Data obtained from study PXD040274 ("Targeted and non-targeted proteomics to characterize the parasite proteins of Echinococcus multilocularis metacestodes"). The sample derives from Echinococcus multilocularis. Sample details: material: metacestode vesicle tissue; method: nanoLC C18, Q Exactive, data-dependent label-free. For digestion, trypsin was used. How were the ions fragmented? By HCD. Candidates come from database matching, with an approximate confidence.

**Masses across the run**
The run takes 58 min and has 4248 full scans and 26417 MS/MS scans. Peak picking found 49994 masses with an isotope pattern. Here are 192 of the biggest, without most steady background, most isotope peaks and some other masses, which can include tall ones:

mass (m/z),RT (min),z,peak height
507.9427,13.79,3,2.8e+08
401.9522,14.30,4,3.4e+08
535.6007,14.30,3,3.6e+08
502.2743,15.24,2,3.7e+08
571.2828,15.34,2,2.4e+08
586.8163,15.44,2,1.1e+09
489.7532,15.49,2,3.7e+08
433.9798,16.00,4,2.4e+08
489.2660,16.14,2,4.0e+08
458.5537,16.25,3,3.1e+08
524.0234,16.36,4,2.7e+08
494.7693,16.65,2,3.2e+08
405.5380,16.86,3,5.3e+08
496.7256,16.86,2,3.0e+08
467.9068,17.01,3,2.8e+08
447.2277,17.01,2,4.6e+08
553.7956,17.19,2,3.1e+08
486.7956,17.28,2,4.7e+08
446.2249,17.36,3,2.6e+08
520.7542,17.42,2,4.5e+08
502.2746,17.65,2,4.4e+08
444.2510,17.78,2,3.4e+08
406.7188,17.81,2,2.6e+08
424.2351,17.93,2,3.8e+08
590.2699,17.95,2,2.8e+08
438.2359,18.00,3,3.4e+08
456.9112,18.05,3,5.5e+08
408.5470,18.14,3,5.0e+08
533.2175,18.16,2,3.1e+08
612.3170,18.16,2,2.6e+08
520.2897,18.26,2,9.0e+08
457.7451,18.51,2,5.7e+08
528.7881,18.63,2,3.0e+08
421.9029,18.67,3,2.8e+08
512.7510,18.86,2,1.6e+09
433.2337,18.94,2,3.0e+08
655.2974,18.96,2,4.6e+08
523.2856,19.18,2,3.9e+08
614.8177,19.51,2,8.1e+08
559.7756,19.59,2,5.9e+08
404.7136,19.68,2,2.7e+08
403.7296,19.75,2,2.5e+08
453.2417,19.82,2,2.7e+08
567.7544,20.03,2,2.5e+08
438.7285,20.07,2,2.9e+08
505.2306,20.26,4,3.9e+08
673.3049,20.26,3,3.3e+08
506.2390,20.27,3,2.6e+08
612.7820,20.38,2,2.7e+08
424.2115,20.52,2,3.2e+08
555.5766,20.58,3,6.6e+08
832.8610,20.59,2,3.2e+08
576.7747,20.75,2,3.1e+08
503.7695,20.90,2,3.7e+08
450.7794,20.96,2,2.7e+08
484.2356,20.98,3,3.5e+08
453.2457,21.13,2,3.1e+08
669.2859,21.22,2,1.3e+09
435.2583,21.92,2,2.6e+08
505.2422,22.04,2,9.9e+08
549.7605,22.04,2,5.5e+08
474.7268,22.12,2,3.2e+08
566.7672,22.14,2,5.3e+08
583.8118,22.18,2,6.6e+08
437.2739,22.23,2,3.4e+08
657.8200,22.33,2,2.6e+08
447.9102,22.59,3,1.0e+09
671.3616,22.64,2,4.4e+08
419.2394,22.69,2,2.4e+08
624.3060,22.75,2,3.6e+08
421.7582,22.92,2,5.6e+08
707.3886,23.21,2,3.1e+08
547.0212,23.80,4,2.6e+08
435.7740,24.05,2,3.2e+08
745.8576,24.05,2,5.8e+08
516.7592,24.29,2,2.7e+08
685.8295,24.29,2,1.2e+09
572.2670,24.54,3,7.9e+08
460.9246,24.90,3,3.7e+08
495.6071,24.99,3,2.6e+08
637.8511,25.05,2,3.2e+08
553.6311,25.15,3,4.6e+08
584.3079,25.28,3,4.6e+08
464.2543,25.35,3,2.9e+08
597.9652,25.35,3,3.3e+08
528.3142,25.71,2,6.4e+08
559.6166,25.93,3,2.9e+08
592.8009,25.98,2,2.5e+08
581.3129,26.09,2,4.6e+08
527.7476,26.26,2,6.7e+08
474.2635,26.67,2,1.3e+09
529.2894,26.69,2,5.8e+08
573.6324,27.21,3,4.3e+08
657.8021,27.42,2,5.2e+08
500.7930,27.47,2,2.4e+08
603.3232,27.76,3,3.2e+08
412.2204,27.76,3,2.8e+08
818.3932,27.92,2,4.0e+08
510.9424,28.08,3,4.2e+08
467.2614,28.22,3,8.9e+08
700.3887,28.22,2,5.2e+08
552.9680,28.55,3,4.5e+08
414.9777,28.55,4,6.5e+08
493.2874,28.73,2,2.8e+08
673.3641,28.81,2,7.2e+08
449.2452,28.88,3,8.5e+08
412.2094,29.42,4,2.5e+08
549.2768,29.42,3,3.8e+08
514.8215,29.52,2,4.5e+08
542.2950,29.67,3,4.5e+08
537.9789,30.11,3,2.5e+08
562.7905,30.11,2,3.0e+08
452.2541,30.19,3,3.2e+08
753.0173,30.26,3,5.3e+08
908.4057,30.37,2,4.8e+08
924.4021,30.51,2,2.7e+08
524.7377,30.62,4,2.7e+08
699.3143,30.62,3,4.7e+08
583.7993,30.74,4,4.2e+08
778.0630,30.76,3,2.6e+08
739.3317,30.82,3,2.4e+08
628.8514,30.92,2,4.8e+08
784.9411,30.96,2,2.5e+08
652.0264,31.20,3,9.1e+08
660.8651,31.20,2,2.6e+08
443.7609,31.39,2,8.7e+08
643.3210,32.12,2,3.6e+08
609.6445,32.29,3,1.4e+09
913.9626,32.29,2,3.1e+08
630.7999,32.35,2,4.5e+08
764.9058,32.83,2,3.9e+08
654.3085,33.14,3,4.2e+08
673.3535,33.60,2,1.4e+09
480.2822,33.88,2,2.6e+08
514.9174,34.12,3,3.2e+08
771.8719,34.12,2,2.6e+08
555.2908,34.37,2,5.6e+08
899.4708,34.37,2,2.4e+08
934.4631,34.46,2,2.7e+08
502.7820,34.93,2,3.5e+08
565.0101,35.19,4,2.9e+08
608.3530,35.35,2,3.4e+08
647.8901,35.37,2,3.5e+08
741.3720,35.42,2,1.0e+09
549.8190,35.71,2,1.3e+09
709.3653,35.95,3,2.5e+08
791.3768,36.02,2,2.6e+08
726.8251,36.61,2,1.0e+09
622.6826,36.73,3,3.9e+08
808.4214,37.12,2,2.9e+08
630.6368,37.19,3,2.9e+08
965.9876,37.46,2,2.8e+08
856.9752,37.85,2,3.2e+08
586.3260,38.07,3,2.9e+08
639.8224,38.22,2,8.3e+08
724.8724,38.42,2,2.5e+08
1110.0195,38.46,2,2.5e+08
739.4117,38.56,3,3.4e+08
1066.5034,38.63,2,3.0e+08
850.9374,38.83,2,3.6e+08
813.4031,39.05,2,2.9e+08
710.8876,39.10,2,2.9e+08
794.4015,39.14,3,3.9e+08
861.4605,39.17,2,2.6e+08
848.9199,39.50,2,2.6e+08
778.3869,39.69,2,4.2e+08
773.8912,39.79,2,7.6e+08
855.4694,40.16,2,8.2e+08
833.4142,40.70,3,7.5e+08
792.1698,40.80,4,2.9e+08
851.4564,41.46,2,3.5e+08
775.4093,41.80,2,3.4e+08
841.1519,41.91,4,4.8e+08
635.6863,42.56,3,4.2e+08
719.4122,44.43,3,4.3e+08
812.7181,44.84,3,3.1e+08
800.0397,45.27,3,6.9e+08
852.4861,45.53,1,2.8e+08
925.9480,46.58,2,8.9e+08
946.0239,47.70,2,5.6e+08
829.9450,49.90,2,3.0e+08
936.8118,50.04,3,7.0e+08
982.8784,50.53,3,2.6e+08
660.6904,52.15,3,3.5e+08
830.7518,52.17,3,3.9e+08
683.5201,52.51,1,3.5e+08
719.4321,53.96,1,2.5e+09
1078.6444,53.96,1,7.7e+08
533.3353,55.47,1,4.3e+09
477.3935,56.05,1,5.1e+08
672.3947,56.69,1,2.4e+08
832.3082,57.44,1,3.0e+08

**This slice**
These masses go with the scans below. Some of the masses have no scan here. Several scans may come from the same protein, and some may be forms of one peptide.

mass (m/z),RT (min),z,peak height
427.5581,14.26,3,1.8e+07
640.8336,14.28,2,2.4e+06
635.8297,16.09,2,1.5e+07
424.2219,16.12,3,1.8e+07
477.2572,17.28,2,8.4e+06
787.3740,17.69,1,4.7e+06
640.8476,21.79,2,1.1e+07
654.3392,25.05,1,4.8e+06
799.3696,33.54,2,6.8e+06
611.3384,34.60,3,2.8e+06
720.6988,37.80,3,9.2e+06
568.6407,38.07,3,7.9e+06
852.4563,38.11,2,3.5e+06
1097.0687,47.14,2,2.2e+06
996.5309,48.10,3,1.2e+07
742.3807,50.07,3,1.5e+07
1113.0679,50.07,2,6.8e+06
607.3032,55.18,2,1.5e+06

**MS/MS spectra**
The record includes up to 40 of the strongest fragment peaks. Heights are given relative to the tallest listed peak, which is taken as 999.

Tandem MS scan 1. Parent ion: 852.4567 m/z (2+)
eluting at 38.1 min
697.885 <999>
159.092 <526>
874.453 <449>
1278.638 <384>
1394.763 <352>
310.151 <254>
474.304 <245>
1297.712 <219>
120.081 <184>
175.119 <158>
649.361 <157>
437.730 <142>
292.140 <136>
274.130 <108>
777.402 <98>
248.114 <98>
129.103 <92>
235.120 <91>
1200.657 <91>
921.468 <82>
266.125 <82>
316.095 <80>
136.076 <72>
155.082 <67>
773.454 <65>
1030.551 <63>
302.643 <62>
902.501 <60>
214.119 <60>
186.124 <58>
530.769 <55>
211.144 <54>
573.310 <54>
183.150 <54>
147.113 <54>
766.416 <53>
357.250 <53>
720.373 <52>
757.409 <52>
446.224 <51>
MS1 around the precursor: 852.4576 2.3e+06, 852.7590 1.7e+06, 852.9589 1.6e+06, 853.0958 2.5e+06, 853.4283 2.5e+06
Best candidate: ATHPPGLQEAIDSLVR
Confidence: 99%
From: Phosphoacetylglucosamine mutase (A0A068Y8R5)
Labelled peaks:
m/z 175.12: y1
m/z 474.30: y4
m/z 773.45: y7
m/z 902.50: y8
m/z 1030.55: y9
m/z 1200.66: y11
m/z 1297.71: y12
m/z 649.36: y12 2+
m/z 1394.76: y13
m/z 697.89: y13 2+
m/z 766.42: y14 2+
m/z 310.15: b3
m/z 757.41: y14-H2O 2+
m/z 155.08: b2-H2O
m/z 292.14: b3-H2O
m/z 235.12: int(HP)

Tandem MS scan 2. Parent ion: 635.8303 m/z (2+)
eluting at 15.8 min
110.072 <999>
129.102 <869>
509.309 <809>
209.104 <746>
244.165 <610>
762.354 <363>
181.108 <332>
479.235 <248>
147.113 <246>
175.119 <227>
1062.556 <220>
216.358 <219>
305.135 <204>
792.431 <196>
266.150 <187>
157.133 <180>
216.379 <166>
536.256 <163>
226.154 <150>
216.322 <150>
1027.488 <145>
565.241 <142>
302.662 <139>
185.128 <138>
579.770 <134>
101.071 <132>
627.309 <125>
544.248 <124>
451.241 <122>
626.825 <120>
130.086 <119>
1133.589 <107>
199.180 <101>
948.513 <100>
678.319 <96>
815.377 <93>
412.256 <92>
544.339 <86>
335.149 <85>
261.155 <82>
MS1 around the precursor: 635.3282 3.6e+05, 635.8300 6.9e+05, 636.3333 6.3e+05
Best candidate: HANGVGPEPPAPK
Confidence: 99%
From: Phosphoacetylglucosamine mutase (A0A068Y8R5)
Labelled peaks:
m/z 147.11: y1
m/z 244.17: y2
m/z 412.26: y4
m/z 509.31: y5
m/z 792.43: y8
m/z 948.51: y10
m/z 1062.56: y11
m/z 1133.59: y12
m/z 209.10: b2
m/z 479.24: b5
m/z 536.26: b6
m/z 762.35: b8
m/z 1027.49: b11
m/z 129.10: y1-H2O
m/z 130.09: y1-NH3
m/z 226.15: y2-H2O
m/z 305.14: b3-H2O
m/z 181.11: a2
m/z 451.24: a5
m/z 626.83: p-H2O 2+
m/z 627.31: p-NH3 2+
m/z 266.15: int(PPA)
m/z 110.07: immonium H

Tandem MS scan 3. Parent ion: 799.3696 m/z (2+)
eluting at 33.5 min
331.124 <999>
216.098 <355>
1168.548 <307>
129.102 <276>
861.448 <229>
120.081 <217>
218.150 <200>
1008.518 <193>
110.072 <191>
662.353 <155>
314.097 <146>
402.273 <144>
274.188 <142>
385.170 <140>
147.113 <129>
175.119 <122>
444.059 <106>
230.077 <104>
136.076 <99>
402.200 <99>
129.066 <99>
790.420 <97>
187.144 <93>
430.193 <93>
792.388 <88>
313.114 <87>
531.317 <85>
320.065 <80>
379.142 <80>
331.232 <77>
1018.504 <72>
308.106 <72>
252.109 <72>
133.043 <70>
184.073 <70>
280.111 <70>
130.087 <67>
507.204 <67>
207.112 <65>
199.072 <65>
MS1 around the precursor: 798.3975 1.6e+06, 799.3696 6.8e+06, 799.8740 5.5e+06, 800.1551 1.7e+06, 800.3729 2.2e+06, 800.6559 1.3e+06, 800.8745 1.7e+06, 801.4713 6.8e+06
Best candidate: TNDVC[+57.0215]FAQMEAIAK
Confidence: 99%
From: Triosephosphate isomerase (EmuJ_000416400, A0A068XX27)
Labelled peaks:
m/z 147.11: y1
m/z 218.15: y2
m/z 331.23: y3
m/z 402.27: y4
m/z 531.32: y5
m/z 662.35: y6
m/z 790.42: y7
m/z 861.45: y8
m/z 1008.52: y9
m/z 1168.55: y10
m/z 216.10: b2
m/z 331.12: b3
m/z 430.19: b4
m/z 129.10: y1-H2O
m/z 130.09: y1-NH3
m/z 199.07: b2-NH3
m/z 313.11: b3-H2O
m/z 314.10: b3-NH3
m/z 402.20: a4
m/z 230.08: int(ND)
m/z 280.11: int(C[+57.0215]F-CO)
m/z 308.11: int(C[+57.0215]F)
m/z 379.14: int(C[+57.0215]FA)
m/z 507.20: int(C[+57.0215]FAQ)
m/z 120.08: immonium F
m/z 133.04: immonium C(cam)

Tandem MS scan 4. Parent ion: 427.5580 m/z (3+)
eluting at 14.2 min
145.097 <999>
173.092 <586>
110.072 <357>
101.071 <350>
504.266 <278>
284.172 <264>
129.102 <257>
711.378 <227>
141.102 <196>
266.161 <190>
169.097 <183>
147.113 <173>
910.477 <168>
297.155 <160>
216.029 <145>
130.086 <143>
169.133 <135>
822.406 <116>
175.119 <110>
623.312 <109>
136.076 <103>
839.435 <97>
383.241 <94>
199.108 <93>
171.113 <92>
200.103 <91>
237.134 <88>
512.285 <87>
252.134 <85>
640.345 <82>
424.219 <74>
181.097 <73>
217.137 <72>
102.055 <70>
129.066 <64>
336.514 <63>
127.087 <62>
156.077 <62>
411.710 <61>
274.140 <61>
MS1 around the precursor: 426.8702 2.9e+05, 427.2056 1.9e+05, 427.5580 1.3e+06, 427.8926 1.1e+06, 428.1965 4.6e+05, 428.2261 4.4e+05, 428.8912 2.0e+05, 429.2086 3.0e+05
Best candidate: TATPAQAQEVHK
Confidence: 99%
From: Triosephosphate isomerase (EmuJ_000416400, A0A068XX27)
Labelled peaks:
m/z 147.11: y1
m/z 284.17: y2
m/z 383.24: y3
m/z 512.29: y4
m/z 640.35: y5
m/z 711.38: y6
m/z 839.44: y7
m/z 910.48: y8
m/z 504.27: y9 2+
m/z 336.51: y9 3+
m/z 173.09: b2
m/z 274.14: b3
m/z 129.10: y1-H2O
m/z 130.09: y1-NH3
m/z 266.16: y2-H2O
m/z 822.41: y7-NH3
m/z 411.71: y7-NH3 2+
m/z 424.22: b5-H2O
m/z 623.31: b7-H2O
m/z 145.10: a2
m/z 141.10: int(PA-CO)
m/z 169.10: int(PA)
m/z 171.11: int(TP-CO)
m/z 181.10: int(TP-H2O)
m/z 199.11: int(TP)
m/z 200.10: int(AQ)
m/z 237.13: int(VH)
m/z 297.16: int(PAQ)
m/z 101.07: immonium Q
m/z 102.06: immonium E
m/z 110.07: immonium H

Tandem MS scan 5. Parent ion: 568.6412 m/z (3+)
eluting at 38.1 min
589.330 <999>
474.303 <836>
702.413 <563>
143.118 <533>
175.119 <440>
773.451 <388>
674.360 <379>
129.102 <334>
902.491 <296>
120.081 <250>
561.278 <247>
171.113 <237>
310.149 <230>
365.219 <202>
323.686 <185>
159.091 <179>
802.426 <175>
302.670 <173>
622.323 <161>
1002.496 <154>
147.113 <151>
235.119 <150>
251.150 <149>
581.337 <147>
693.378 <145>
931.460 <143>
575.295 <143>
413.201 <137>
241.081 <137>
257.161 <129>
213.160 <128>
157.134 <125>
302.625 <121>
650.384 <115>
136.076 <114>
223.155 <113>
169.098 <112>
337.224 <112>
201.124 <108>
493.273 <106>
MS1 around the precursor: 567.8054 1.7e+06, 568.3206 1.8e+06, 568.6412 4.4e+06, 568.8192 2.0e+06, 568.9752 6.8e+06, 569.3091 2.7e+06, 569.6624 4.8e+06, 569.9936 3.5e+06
The same neutral mass as scan 1, in a different charge state and at about the same time. Recurring here: scan 1's b3, y1, y4, y7 and y8.
Best candidate: ATHPPGLQEAIDSLVR
Confidence: 99%
From: Phosphoacetylglucosamine mutase (A0A068Y8R5)
Labelled peaks:
m/z 175.12: y1
m/z 474.30: y4
m/z 589.33: y5
m/z 702.41: y6
m/z 773.45: y7
m/z 902.49: y8
m/z 310.15: b3
m/z 561.28: b6
m/z 674.36: b7
m/z 802.43: b8
m/z 931.46: b9
m/z 1002.50: b10
m/z 257.16: y2-NH3
m/z 143.12: int(GL-CO)
m/z 171.11: int(GL)
m/z 201.12: int(SL)
m/z 213.16: int(LV)
m/z 235.12: int(HP)
m/z 365.22: int(PPGL)
m/z 493.27: int(PPGLQ)

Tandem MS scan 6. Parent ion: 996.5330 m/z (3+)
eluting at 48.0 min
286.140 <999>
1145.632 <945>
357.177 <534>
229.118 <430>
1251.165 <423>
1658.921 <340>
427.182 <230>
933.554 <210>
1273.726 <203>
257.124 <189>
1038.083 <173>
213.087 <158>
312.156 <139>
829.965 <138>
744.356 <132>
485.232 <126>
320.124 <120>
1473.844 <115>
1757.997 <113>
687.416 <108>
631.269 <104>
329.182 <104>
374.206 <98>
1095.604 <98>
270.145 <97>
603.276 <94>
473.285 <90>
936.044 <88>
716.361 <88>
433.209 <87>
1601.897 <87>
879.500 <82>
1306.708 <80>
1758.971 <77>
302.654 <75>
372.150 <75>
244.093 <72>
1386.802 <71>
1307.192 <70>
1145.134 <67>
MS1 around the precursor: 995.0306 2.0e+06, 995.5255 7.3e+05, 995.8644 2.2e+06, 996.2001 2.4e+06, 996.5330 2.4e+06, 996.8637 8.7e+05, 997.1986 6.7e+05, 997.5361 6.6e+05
Best candidate: DLGAQPDVDGFLVGGASLKPDFVTIINAR as its M+2 isotope
Confidence: 99%
From: Triosephosphate isomerase (EmuJ_000416400, A0A068XX27)
Labelled peaks:
m/z 473.29: y4
m/z 687.42: y6
m/z 933.55: y8
m/z 1145.63: y10
m/z 1273.73: y11
m/z 1386.80: y12
m/z 1473.84: y13
m/z 1601.90: y15
m/z 1658.92: y16
m/z 829.97: y16 2+
m/z 1758.00: y17
m/z 879.50: y17 2+
m/z 936.04: y18 2+
m/z 1038.08: y20 2+
m/z 1095.60: y21 2+
m/z 1145.13: y22 2+
m/z 1251.17: y24 2+
m/z 229.12: b2
m/z 286.14: b3
m/z 357.18: b4
m/z 485.23: b5
m/z 329.18: a4
m/z 213.09: int(PD)
m/z 257.12: int(GAQ)
m/z 312.16: int(PDV)
m/z 320.12: int(DGF)
m/z 427.18: int(PDVD)
m/z 433.21: int(DGFL)
m/z 631.27: int(PDVDGF)

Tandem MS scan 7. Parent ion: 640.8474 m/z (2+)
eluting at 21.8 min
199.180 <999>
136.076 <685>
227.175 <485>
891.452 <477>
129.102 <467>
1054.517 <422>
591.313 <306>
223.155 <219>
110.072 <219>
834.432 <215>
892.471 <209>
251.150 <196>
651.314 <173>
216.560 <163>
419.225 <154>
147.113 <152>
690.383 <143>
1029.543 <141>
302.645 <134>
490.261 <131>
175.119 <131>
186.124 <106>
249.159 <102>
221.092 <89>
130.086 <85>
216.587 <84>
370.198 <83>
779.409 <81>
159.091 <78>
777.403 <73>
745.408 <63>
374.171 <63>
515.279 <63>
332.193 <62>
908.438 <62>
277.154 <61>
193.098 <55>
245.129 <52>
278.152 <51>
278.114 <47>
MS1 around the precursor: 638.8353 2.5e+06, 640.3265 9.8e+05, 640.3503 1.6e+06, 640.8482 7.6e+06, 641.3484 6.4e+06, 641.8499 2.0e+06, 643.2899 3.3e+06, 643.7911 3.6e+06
Best candidate: ILYGGSVTASNAK
Confidence: 99%
From: Triosephosphate isomerase (EmuJ_000416400, A0A068XX27)
Labelled peaks:
m/z 147.11: y1
m/z 332.19: y3
m/z 419.23: y4
m/z 490.26: y5
m/z 777.40: y8
m/z 834.43: y9
m/z 891.45: y10
m/z 1054.52: y11
m/z 227.18: b2
m/z 591.31: b6
m/z 690.38: b7
m/z 129.10: y1-H2O
m/z 130.09: y1-NH3
m/z 199.18: a2
m/z 193.10: int(YG-CO)
m/z 221.09: int(YG)
m/z 249.16: int(LY-CO)
m/z 277.15: int(LY)
m/z 278.11: int(YGG)
m/z 136.08: immonium Y

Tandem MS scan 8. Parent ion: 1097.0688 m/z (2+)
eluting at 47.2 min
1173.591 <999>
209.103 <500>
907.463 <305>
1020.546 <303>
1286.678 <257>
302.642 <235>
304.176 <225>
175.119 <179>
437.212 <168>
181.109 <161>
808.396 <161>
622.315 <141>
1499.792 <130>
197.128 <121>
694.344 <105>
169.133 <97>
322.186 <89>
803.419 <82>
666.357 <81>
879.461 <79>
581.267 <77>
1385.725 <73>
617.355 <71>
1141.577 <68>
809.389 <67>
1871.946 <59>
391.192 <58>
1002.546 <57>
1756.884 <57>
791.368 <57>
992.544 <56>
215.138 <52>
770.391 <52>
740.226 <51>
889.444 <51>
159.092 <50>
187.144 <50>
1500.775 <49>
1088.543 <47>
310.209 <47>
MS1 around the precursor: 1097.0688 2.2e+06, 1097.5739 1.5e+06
Best candidate: HALDSGLNVIPC[+57.0215]IGELLSER
Confidence: 99%
From: Triosephosphate isomerase (EmuJ_000416400, A0A068XX27)
Labelled peaks:
m/z 175.12: y1
m/z 391.19: y3
m/z 617.36: y5
m/z 803.42: y7
m/z 1173.59: y10
m/z 1286.68: y11
m/z 1385.73: y12
m/z 1499.79: y13
m/z 1871.95: y17
m/z 209.10: b2
m/z 322.19: b3
m/z 437.21: b4
m/z 581.27: b6
m/z 694.34: b7
m/z 808.40: b8
m/z 907.46: b9
m/z 1020.55: b10
m/z 304.18: b3-H2O
m/z 791.37: b8-NH3
m/z 889.44: b9-H2O
m/z 1002.55: b10-H2O
m/z 181.11: a2
m/z 666.36: a7
m/z 879.46: a9
m/z 992.54: a10
m/z 1088.54: p-NH3 2+

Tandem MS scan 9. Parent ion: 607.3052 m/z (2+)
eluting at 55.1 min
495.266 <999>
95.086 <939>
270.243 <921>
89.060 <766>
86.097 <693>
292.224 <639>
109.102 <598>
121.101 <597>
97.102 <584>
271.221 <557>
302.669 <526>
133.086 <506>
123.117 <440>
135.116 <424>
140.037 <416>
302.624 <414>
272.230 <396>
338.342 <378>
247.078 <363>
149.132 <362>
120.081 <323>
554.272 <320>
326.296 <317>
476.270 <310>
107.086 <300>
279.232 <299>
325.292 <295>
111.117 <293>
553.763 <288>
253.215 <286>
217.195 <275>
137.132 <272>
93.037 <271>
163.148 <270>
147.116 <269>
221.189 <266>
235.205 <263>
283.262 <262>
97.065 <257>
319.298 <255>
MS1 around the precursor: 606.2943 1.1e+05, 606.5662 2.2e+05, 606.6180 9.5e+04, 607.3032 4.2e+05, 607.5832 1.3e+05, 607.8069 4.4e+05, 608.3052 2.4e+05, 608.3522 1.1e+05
Best candidate: unknown

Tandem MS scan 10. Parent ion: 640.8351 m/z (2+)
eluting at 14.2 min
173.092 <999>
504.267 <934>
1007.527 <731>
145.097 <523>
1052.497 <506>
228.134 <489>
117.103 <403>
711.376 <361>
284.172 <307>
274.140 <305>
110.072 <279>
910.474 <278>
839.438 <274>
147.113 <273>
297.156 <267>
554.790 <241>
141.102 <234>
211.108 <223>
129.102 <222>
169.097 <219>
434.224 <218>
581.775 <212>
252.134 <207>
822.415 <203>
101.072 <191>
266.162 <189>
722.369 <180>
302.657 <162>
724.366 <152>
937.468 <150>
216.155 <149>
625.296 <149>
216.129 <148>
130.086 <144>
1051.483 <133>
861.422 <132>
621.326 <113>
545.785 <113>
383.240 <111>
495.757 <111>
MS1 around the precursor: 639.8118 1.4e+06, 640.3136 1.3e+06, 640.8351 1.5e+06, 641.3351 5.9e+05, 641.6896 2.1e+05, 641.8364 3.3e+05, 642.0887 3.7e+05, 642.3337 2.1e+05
Same neutral mass as scan 4, at another charge and at about the same time. Recurring here: that scan's b3, y1, y2, y3, y6, y7, y8 and y9 2+.
Best candidate: TATPAQAQEVHK
Confidence: 99%
From: Triosephosphate isomerase (EmuJ_000416400, A0A068XX27)
Labelled peaks:
m/z 147.11: y1
m/z 284.17: y2
m/z 383.24: y3
m/z 711.38: y6
m/z 839.44: y7
m/z 910.47: y8
m/z 1007.53: y9
m/z 504.27: y9 2+
m/z 554.79: y10 2+
m/z 173.09: b2
m/z 274.14: b3
m/z 129.10: y1-H2O
m/z 130.09: y1-NH3
m/z 266.16: y2-H2O
m/z 822.42: y7-NH3
m/z 495.76: y9-NH3 2+
m/z 545.79: y10-H2O 2+
m/z 145.10: a2
m/z 141.10: int(PA-CO)
m/z 169.10: int(PA)
m/z 297.16: int(PAQ)
m/z 625.30: int(PAQAQE)
m/z 101.07: immonium Q
m/z 110.07: immonium H

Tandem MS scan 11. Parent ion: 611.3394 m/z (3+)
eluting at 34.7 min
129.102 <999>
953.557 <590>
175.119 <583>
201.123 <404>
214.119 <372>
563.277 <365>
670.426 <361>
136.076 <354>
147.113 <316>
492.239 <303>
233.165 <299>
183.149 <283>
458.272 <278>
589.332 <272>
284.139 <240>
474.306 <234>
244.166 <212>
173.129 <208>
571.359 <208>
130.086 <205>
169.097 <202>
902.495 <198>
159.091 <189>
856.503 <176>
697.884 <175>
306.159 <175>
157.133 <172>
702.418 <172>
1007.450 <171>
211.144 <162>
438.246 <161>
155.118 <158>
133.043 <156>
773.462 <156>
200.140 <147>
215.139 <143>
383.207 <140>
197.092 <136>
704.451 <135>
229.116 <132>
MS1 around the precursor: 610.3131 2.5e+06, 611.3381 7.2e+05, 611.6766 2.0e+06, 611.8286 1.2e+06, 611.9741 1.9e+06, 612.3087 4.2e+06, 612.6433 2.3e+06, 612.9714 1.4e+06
Relative to scan 5, the neutral mass is about 128.09 Da heavier. Recurring here: that scan's y1, y4, y5, y6 and y8. Moved by the same mass: scan 5's b3 to 438.25 (b4 here).
Best candidate: KATHPPGLQEAIDSLVR
Confidence: 99%
From: Phosphoacetylglucosamine mutase (A0A068Y8R5)
Labelled peaks:
m/z 175.12: y1
m/z 474.31: y4
m/z 589.33: y5
m/z 702.42: y6
m/z 902.50: y8
m/z 697.88: y13 2+
m/z 200.14: b2
m/z 438.25: b4

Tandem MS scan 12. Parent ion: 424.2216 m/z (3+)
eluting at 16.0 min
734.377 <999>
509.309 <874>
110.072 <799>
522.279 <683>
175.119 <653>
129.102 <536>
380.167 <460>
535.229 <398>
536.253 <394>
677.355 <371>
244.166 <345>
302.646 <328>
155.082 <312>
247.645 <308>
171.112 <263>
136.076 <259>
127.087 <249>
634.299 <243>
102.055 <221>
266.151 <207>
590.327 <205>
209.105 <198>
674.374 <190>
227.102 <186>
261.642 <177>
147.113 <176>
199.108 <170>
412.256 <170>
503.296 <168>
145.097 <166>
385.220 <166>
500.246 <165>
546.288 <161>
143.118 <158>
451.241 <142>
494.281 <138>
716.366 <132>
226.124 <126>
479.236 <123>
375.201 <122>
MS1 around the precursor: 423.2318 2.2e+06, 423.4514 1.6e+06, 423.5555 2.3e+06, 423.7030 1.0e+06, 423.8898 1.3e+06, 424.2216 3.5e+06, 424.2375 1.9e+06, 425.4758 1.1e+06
Same neutral mass as scan 2, at another charge and at about the same time. The peaks in common include scan 2's b2, b5, b6, y1, y2, y4 and y5.
Best candidate: HANGVGPEPPAPK
Confidence: 99%
From: Phosphoacetylglucosamine mutase (A0A068Y8R5)
Labelled peaks:
m/z 147.11: y1
m/z 244.17: y2
m/z 412.26: y4
m/z 509.31: y5
m/z 209.11: b2
m/z 380.17: b4
m/z 479.24: b5
m/z 536.25: b6
m/z 129.10: y1-H2O
m/z 451.24: a5
m/z 266.15: int(PPA)
m/z 102.06: immonium E
m/z 110.07: immonium H

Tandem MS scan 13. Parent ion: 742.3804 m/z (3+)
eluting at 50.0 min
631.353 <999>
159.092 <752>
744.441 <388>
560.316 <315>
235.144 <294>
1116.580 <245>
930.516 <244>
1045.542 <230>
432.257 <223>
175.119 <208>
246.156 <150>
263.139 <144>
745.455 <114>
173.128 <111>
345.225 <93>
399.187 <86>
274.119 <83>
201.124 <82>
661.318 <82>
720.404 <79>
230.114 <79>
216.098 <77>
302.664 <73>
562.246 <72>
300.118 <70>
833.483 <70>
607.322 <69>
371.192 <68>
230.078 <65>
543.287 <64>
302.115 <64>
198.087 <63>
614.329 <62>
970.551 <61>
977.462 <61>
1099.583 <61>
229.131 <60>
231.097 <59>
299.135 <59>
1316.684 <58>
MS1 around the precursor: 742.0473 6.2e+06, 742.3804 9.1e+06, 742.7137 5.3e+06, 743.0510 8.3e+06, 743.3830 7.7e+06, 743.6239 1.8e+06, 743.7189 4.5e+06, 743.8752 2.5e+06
Best candidate: VYTESVTQSLADWLAQSVAR as its M+1 isotope
Confidence: 99%
From: Phosphoacetylglucosamine mutase (A0A068Y8R5)
Labelled peaks:
m/z 175.12: y1
m/z 246.16: y2
m/z 345.23: y3
m/z 432.26: y4
m/z 560.32: y5
m/z 631.35: y6
m/z 744.44: y7
m/z 930.52: y8
m/z 1045.54: y9
m/z 1116.58: y10
m/z 263.14: b2
m/z 229.13: y2-NH3
m/z 543.29: y5-NH3
m/z 614.33: y6-NH3
m/z 562.25: b5-H2O
m/z 661.32: b6-H2O
m/z 977.46: b9-H2O
m/z 235.14: a2
m/z 173.13: int(VT-CO)
m/z 198.09: int(QS-H2O)
m/z 201.12: int(VT)
m/z 216.10: int(QS)
m/z 230.11: int(TQ)
m/z 231.10: int(TE)
m/z 274.12: int(DW-CO)
m/z 302.12: int(DW)
m/z 159.09: immonium W

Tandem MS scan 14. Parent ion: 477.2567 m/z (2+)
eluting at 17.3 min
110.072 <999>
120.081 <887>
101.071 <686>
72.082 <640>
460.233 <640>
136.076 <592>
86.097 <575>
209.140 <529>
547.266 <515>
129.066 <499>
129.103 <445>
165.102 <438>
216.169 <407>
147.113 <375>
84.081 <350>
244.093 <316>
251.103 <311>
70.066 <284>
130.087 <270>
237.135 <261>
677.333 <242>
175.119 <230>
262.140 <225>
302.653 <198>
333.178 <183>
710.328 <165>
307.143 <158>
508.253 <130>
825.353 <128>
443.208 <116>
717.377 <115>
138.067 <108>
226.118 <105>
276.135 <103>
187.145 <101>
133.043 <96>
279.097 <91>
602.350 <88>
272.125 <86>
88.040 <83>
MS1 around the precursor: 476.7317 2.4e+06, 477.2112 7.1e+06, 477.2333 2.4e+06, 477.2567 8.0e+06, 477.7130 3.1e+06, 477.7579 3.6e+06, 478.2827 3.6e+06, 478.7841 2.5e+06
Best candidate: HVDVGIADK
Confidence: 99%
From: Triosephosphate isomerase (EmuJ_000416400, A0A068XX27)
Labelled peaks:
m/z 147.11: y1
m/z 262.14: y2
m/z 333.18: y3
m/z 602.35: y6
m/z 717.38: y7
m/z 237.14: b2
m/z 226.12: b4 2+
m/z 508.25: b5
m/z 129.10: y1-H2O
m/z 130.09: y1-NH3
m/z 209.14: a2
m/z 272.13: int(DVG)
m/z 72.08: immonium V
m/z 84.08: immonium K-NH3
m/z 86.10: immonium L/I
m/z 88.04: immonium D
m/z 110.07: immonium H
Likely also present: GADYSPGMR, charge 2, m/z 477.21; its peaks: b2 129.07, y1 175.12, b3 244.09, y4 460.23, y5 547.27, y6 710.33, y7 825.35

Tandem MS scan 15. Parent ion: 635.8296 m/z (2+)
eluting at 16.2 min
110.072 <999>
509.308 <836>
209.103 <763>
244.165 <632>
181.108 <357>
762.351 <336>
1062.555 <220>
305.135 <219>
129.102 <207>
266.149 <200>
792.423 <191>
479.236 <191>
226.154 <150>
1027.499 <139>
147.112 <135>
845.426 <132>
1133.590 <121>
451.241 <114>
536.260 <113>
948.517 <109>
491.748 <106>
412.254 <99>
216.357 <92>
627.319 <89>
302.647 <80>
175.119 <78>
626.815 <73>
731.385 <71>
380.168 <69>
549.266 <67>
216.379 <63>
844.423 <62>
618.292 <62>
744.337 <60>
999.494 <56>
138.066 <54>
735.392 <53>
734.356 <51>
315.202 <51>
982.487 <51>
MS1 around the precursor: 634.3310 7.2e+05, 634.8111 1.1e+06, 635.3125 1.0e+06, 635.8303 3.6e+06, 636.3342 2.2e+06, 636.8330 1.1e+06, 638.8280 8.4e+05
The same precursor as scan 2 and at about the same time. Shared peaks include scan 2's y1, y2, y4, y5, y8, y10, y11 and y12.
Best candidate: HANGVGPEPPAPK
Confidence: 99%
From: Phosphoacetylglucosamine mutase (A0A068Y8R5)
Labelled peaks:
m/z 147.11: y1
m/z 244.17: y2
m/z 315.20: y3
m/z 412.25: y4
m/z 509.31: y5
m/z 792.42: y8
m/z 948.52: y10
m/z 1062.56: y11
m/z 1133.59: y12
m/z 209.10: b2
m/z 380.17: b4
m/z 479.24: b5
m/z 536.26: b6
m/z 762.35: b8
m/z 1027.50: b11
m/z 129.10: y1-H2O
m/z 226.15: y2-H2O
m/z 305.14: b3-H2O
m/z 744.34: b8-H2O
m/z 181.11: a2
m/z 451.24: a5
m/z 734.36: a8
m/z 999.49: a11
m/z 627.32: p-NH3 2+
m/z 266.15: int(PPA)
m/z 110.07: immonium H

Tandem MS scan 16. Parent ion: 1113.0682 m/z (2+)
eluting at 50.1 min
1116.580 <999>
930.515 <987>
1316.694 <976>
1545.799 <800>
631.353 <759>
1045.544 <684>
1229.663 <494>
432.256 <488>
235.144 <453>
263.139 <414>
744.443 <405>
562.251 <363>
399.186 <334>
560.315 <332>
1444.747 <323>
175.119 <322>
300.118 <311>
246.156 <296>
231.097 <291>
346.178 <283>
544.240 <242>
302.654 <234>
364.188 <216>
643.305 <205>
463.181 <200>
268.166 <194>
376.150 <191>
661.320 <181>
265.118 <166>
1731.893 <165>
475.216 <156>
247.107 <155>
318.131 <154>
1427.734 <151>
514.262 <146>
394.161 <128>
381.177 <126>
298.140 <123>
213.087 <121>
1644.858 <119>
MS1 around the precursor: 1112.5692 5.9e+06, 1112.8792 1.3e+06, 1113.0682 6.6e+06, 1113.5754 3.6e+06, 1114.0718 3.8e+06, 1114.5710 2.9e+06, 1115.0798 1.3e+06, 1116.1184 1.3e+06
Best candidate: VYTESVTQSLADWLAQSVAR as its M+1 isotope
Confidence: 99%
From: Phosphoacetylglucosamine mutase (A0A068Y8R5)
Labelled peaks:
m/z 175.12: y1
m/z 246.16: y2
m/z 432.26: y4
m/z 560.32: y5
m/z 631.35: y6
m/z 744.44: y7
m/z 930.52: y8
m/z 1045.54: y9
m/z 1116.58: y10
m/z 1229.66: y11
m/z 1316.69: y12
m/z 1444.75: y13
m/z 1545.80: y14
m/z 1644.86: y15
m/z 1731.89: y16
m/z 263.14: b2
m/z 364.19: b3
m/z 1427.73: y13-NH3
m/z 346.18: b3-H2O
m/z 475.22: b4-H2O
m/z 562.25: b5-H2O
m/z 661.32: b6-H2O
m/z 235.14: a2
m/z 213.09: int(TE-H2O)
m/z 231.10: int(TE)
m/z 247.11: int(YT-H2O)
m/z 265.12: int(YT)
m/z 300.12: int(TES-H2O)
m/z 318.13: int(TES)
m/z 376.15: int(YTE-H2O)
m/z 394.16: int(YTE)

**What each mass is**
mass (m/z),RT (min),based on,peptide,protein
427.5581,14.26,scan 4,TATPAQAQEVHK,Triosephosphate isomerase (A0A068XX27)
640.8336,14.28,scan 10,TATPAQAQEVHK,Triosephosphate isomerase (A0A068XX27)
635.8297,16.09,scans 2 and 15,HANGVGPEPPAPK,Phosphoacetylglucosamine mutase (A0A068Y8R5)
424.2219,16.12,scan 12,HANGVGPEPPAPK,Phosphoacetylglucosamine mutase (A0A068Y8R5)
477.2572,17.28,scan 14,HVDVGIADK,Triosephosphate isomerase (A0A068XX27)
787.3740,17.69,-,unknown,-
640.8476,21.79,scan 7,ILYGGSVTASNAK,Triosephosphate isomerase (A0A068XX27)
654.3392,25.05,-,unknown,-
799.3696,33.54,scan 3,TNDVC[+57.0215]FAQMEAIAK,Triosephosphate isomerase (A0A068XX27)
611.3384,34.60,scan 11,KATHPPGLQEAIDSLVR,Phosphoacetylglucosamine mutase (A0A068Y8R5)
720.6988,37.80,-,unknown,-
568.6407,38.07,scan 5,ATHPPGLQEAIDSLVR,Phosphoacetylglucosamine mutase (A0A068Y8R5)
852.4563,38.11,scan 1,ATHPPGLQEAIDSLVR,Phosphoacetylglucosamine mutase (A0A068Y8R5)
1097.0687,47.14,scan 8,HALDSGLNVIPC[+57.0215]IGELLSER,Triosephosphate isomerase (A0A068XX27)
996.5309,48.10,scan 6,DLGAQPDVDGFLVGGASLKPDFVTIINAR as its M+2 isotope,Triosephosphate isomerase (A0A068XX27)
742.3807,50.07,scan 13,VYTESVTQSLADWLAQSVAR as its M+1 isotope,Phosphoacetylglucosamine mutase (A0A068Y8R5)
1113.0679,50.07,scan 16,VYTESVTQSLADWLAQSVAR as its M+1 isotope,Phosphoacetylglucosamine mutase (A0A068Y8R5)
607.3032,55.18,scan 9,unknown,-

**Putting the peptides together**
- Scans 1, 2, 5, 11, 12, 13, 15 and 16: 4 peptides of Phosphoacetylglucosamine mutase (A0A068Y8R5). These scans cover residues 519-535, 571-590 and 595-607 of its 611 residues.
- Scans 3, 4, 6, 7, 8, 10 and 14: 6 peptides of Triosephosphate isomerase (EmuJ_000416400, A0A068XX27). These scans cover residues 114-133, 138-151, 177-188, 197-205 and 208-249 of its 250 residues.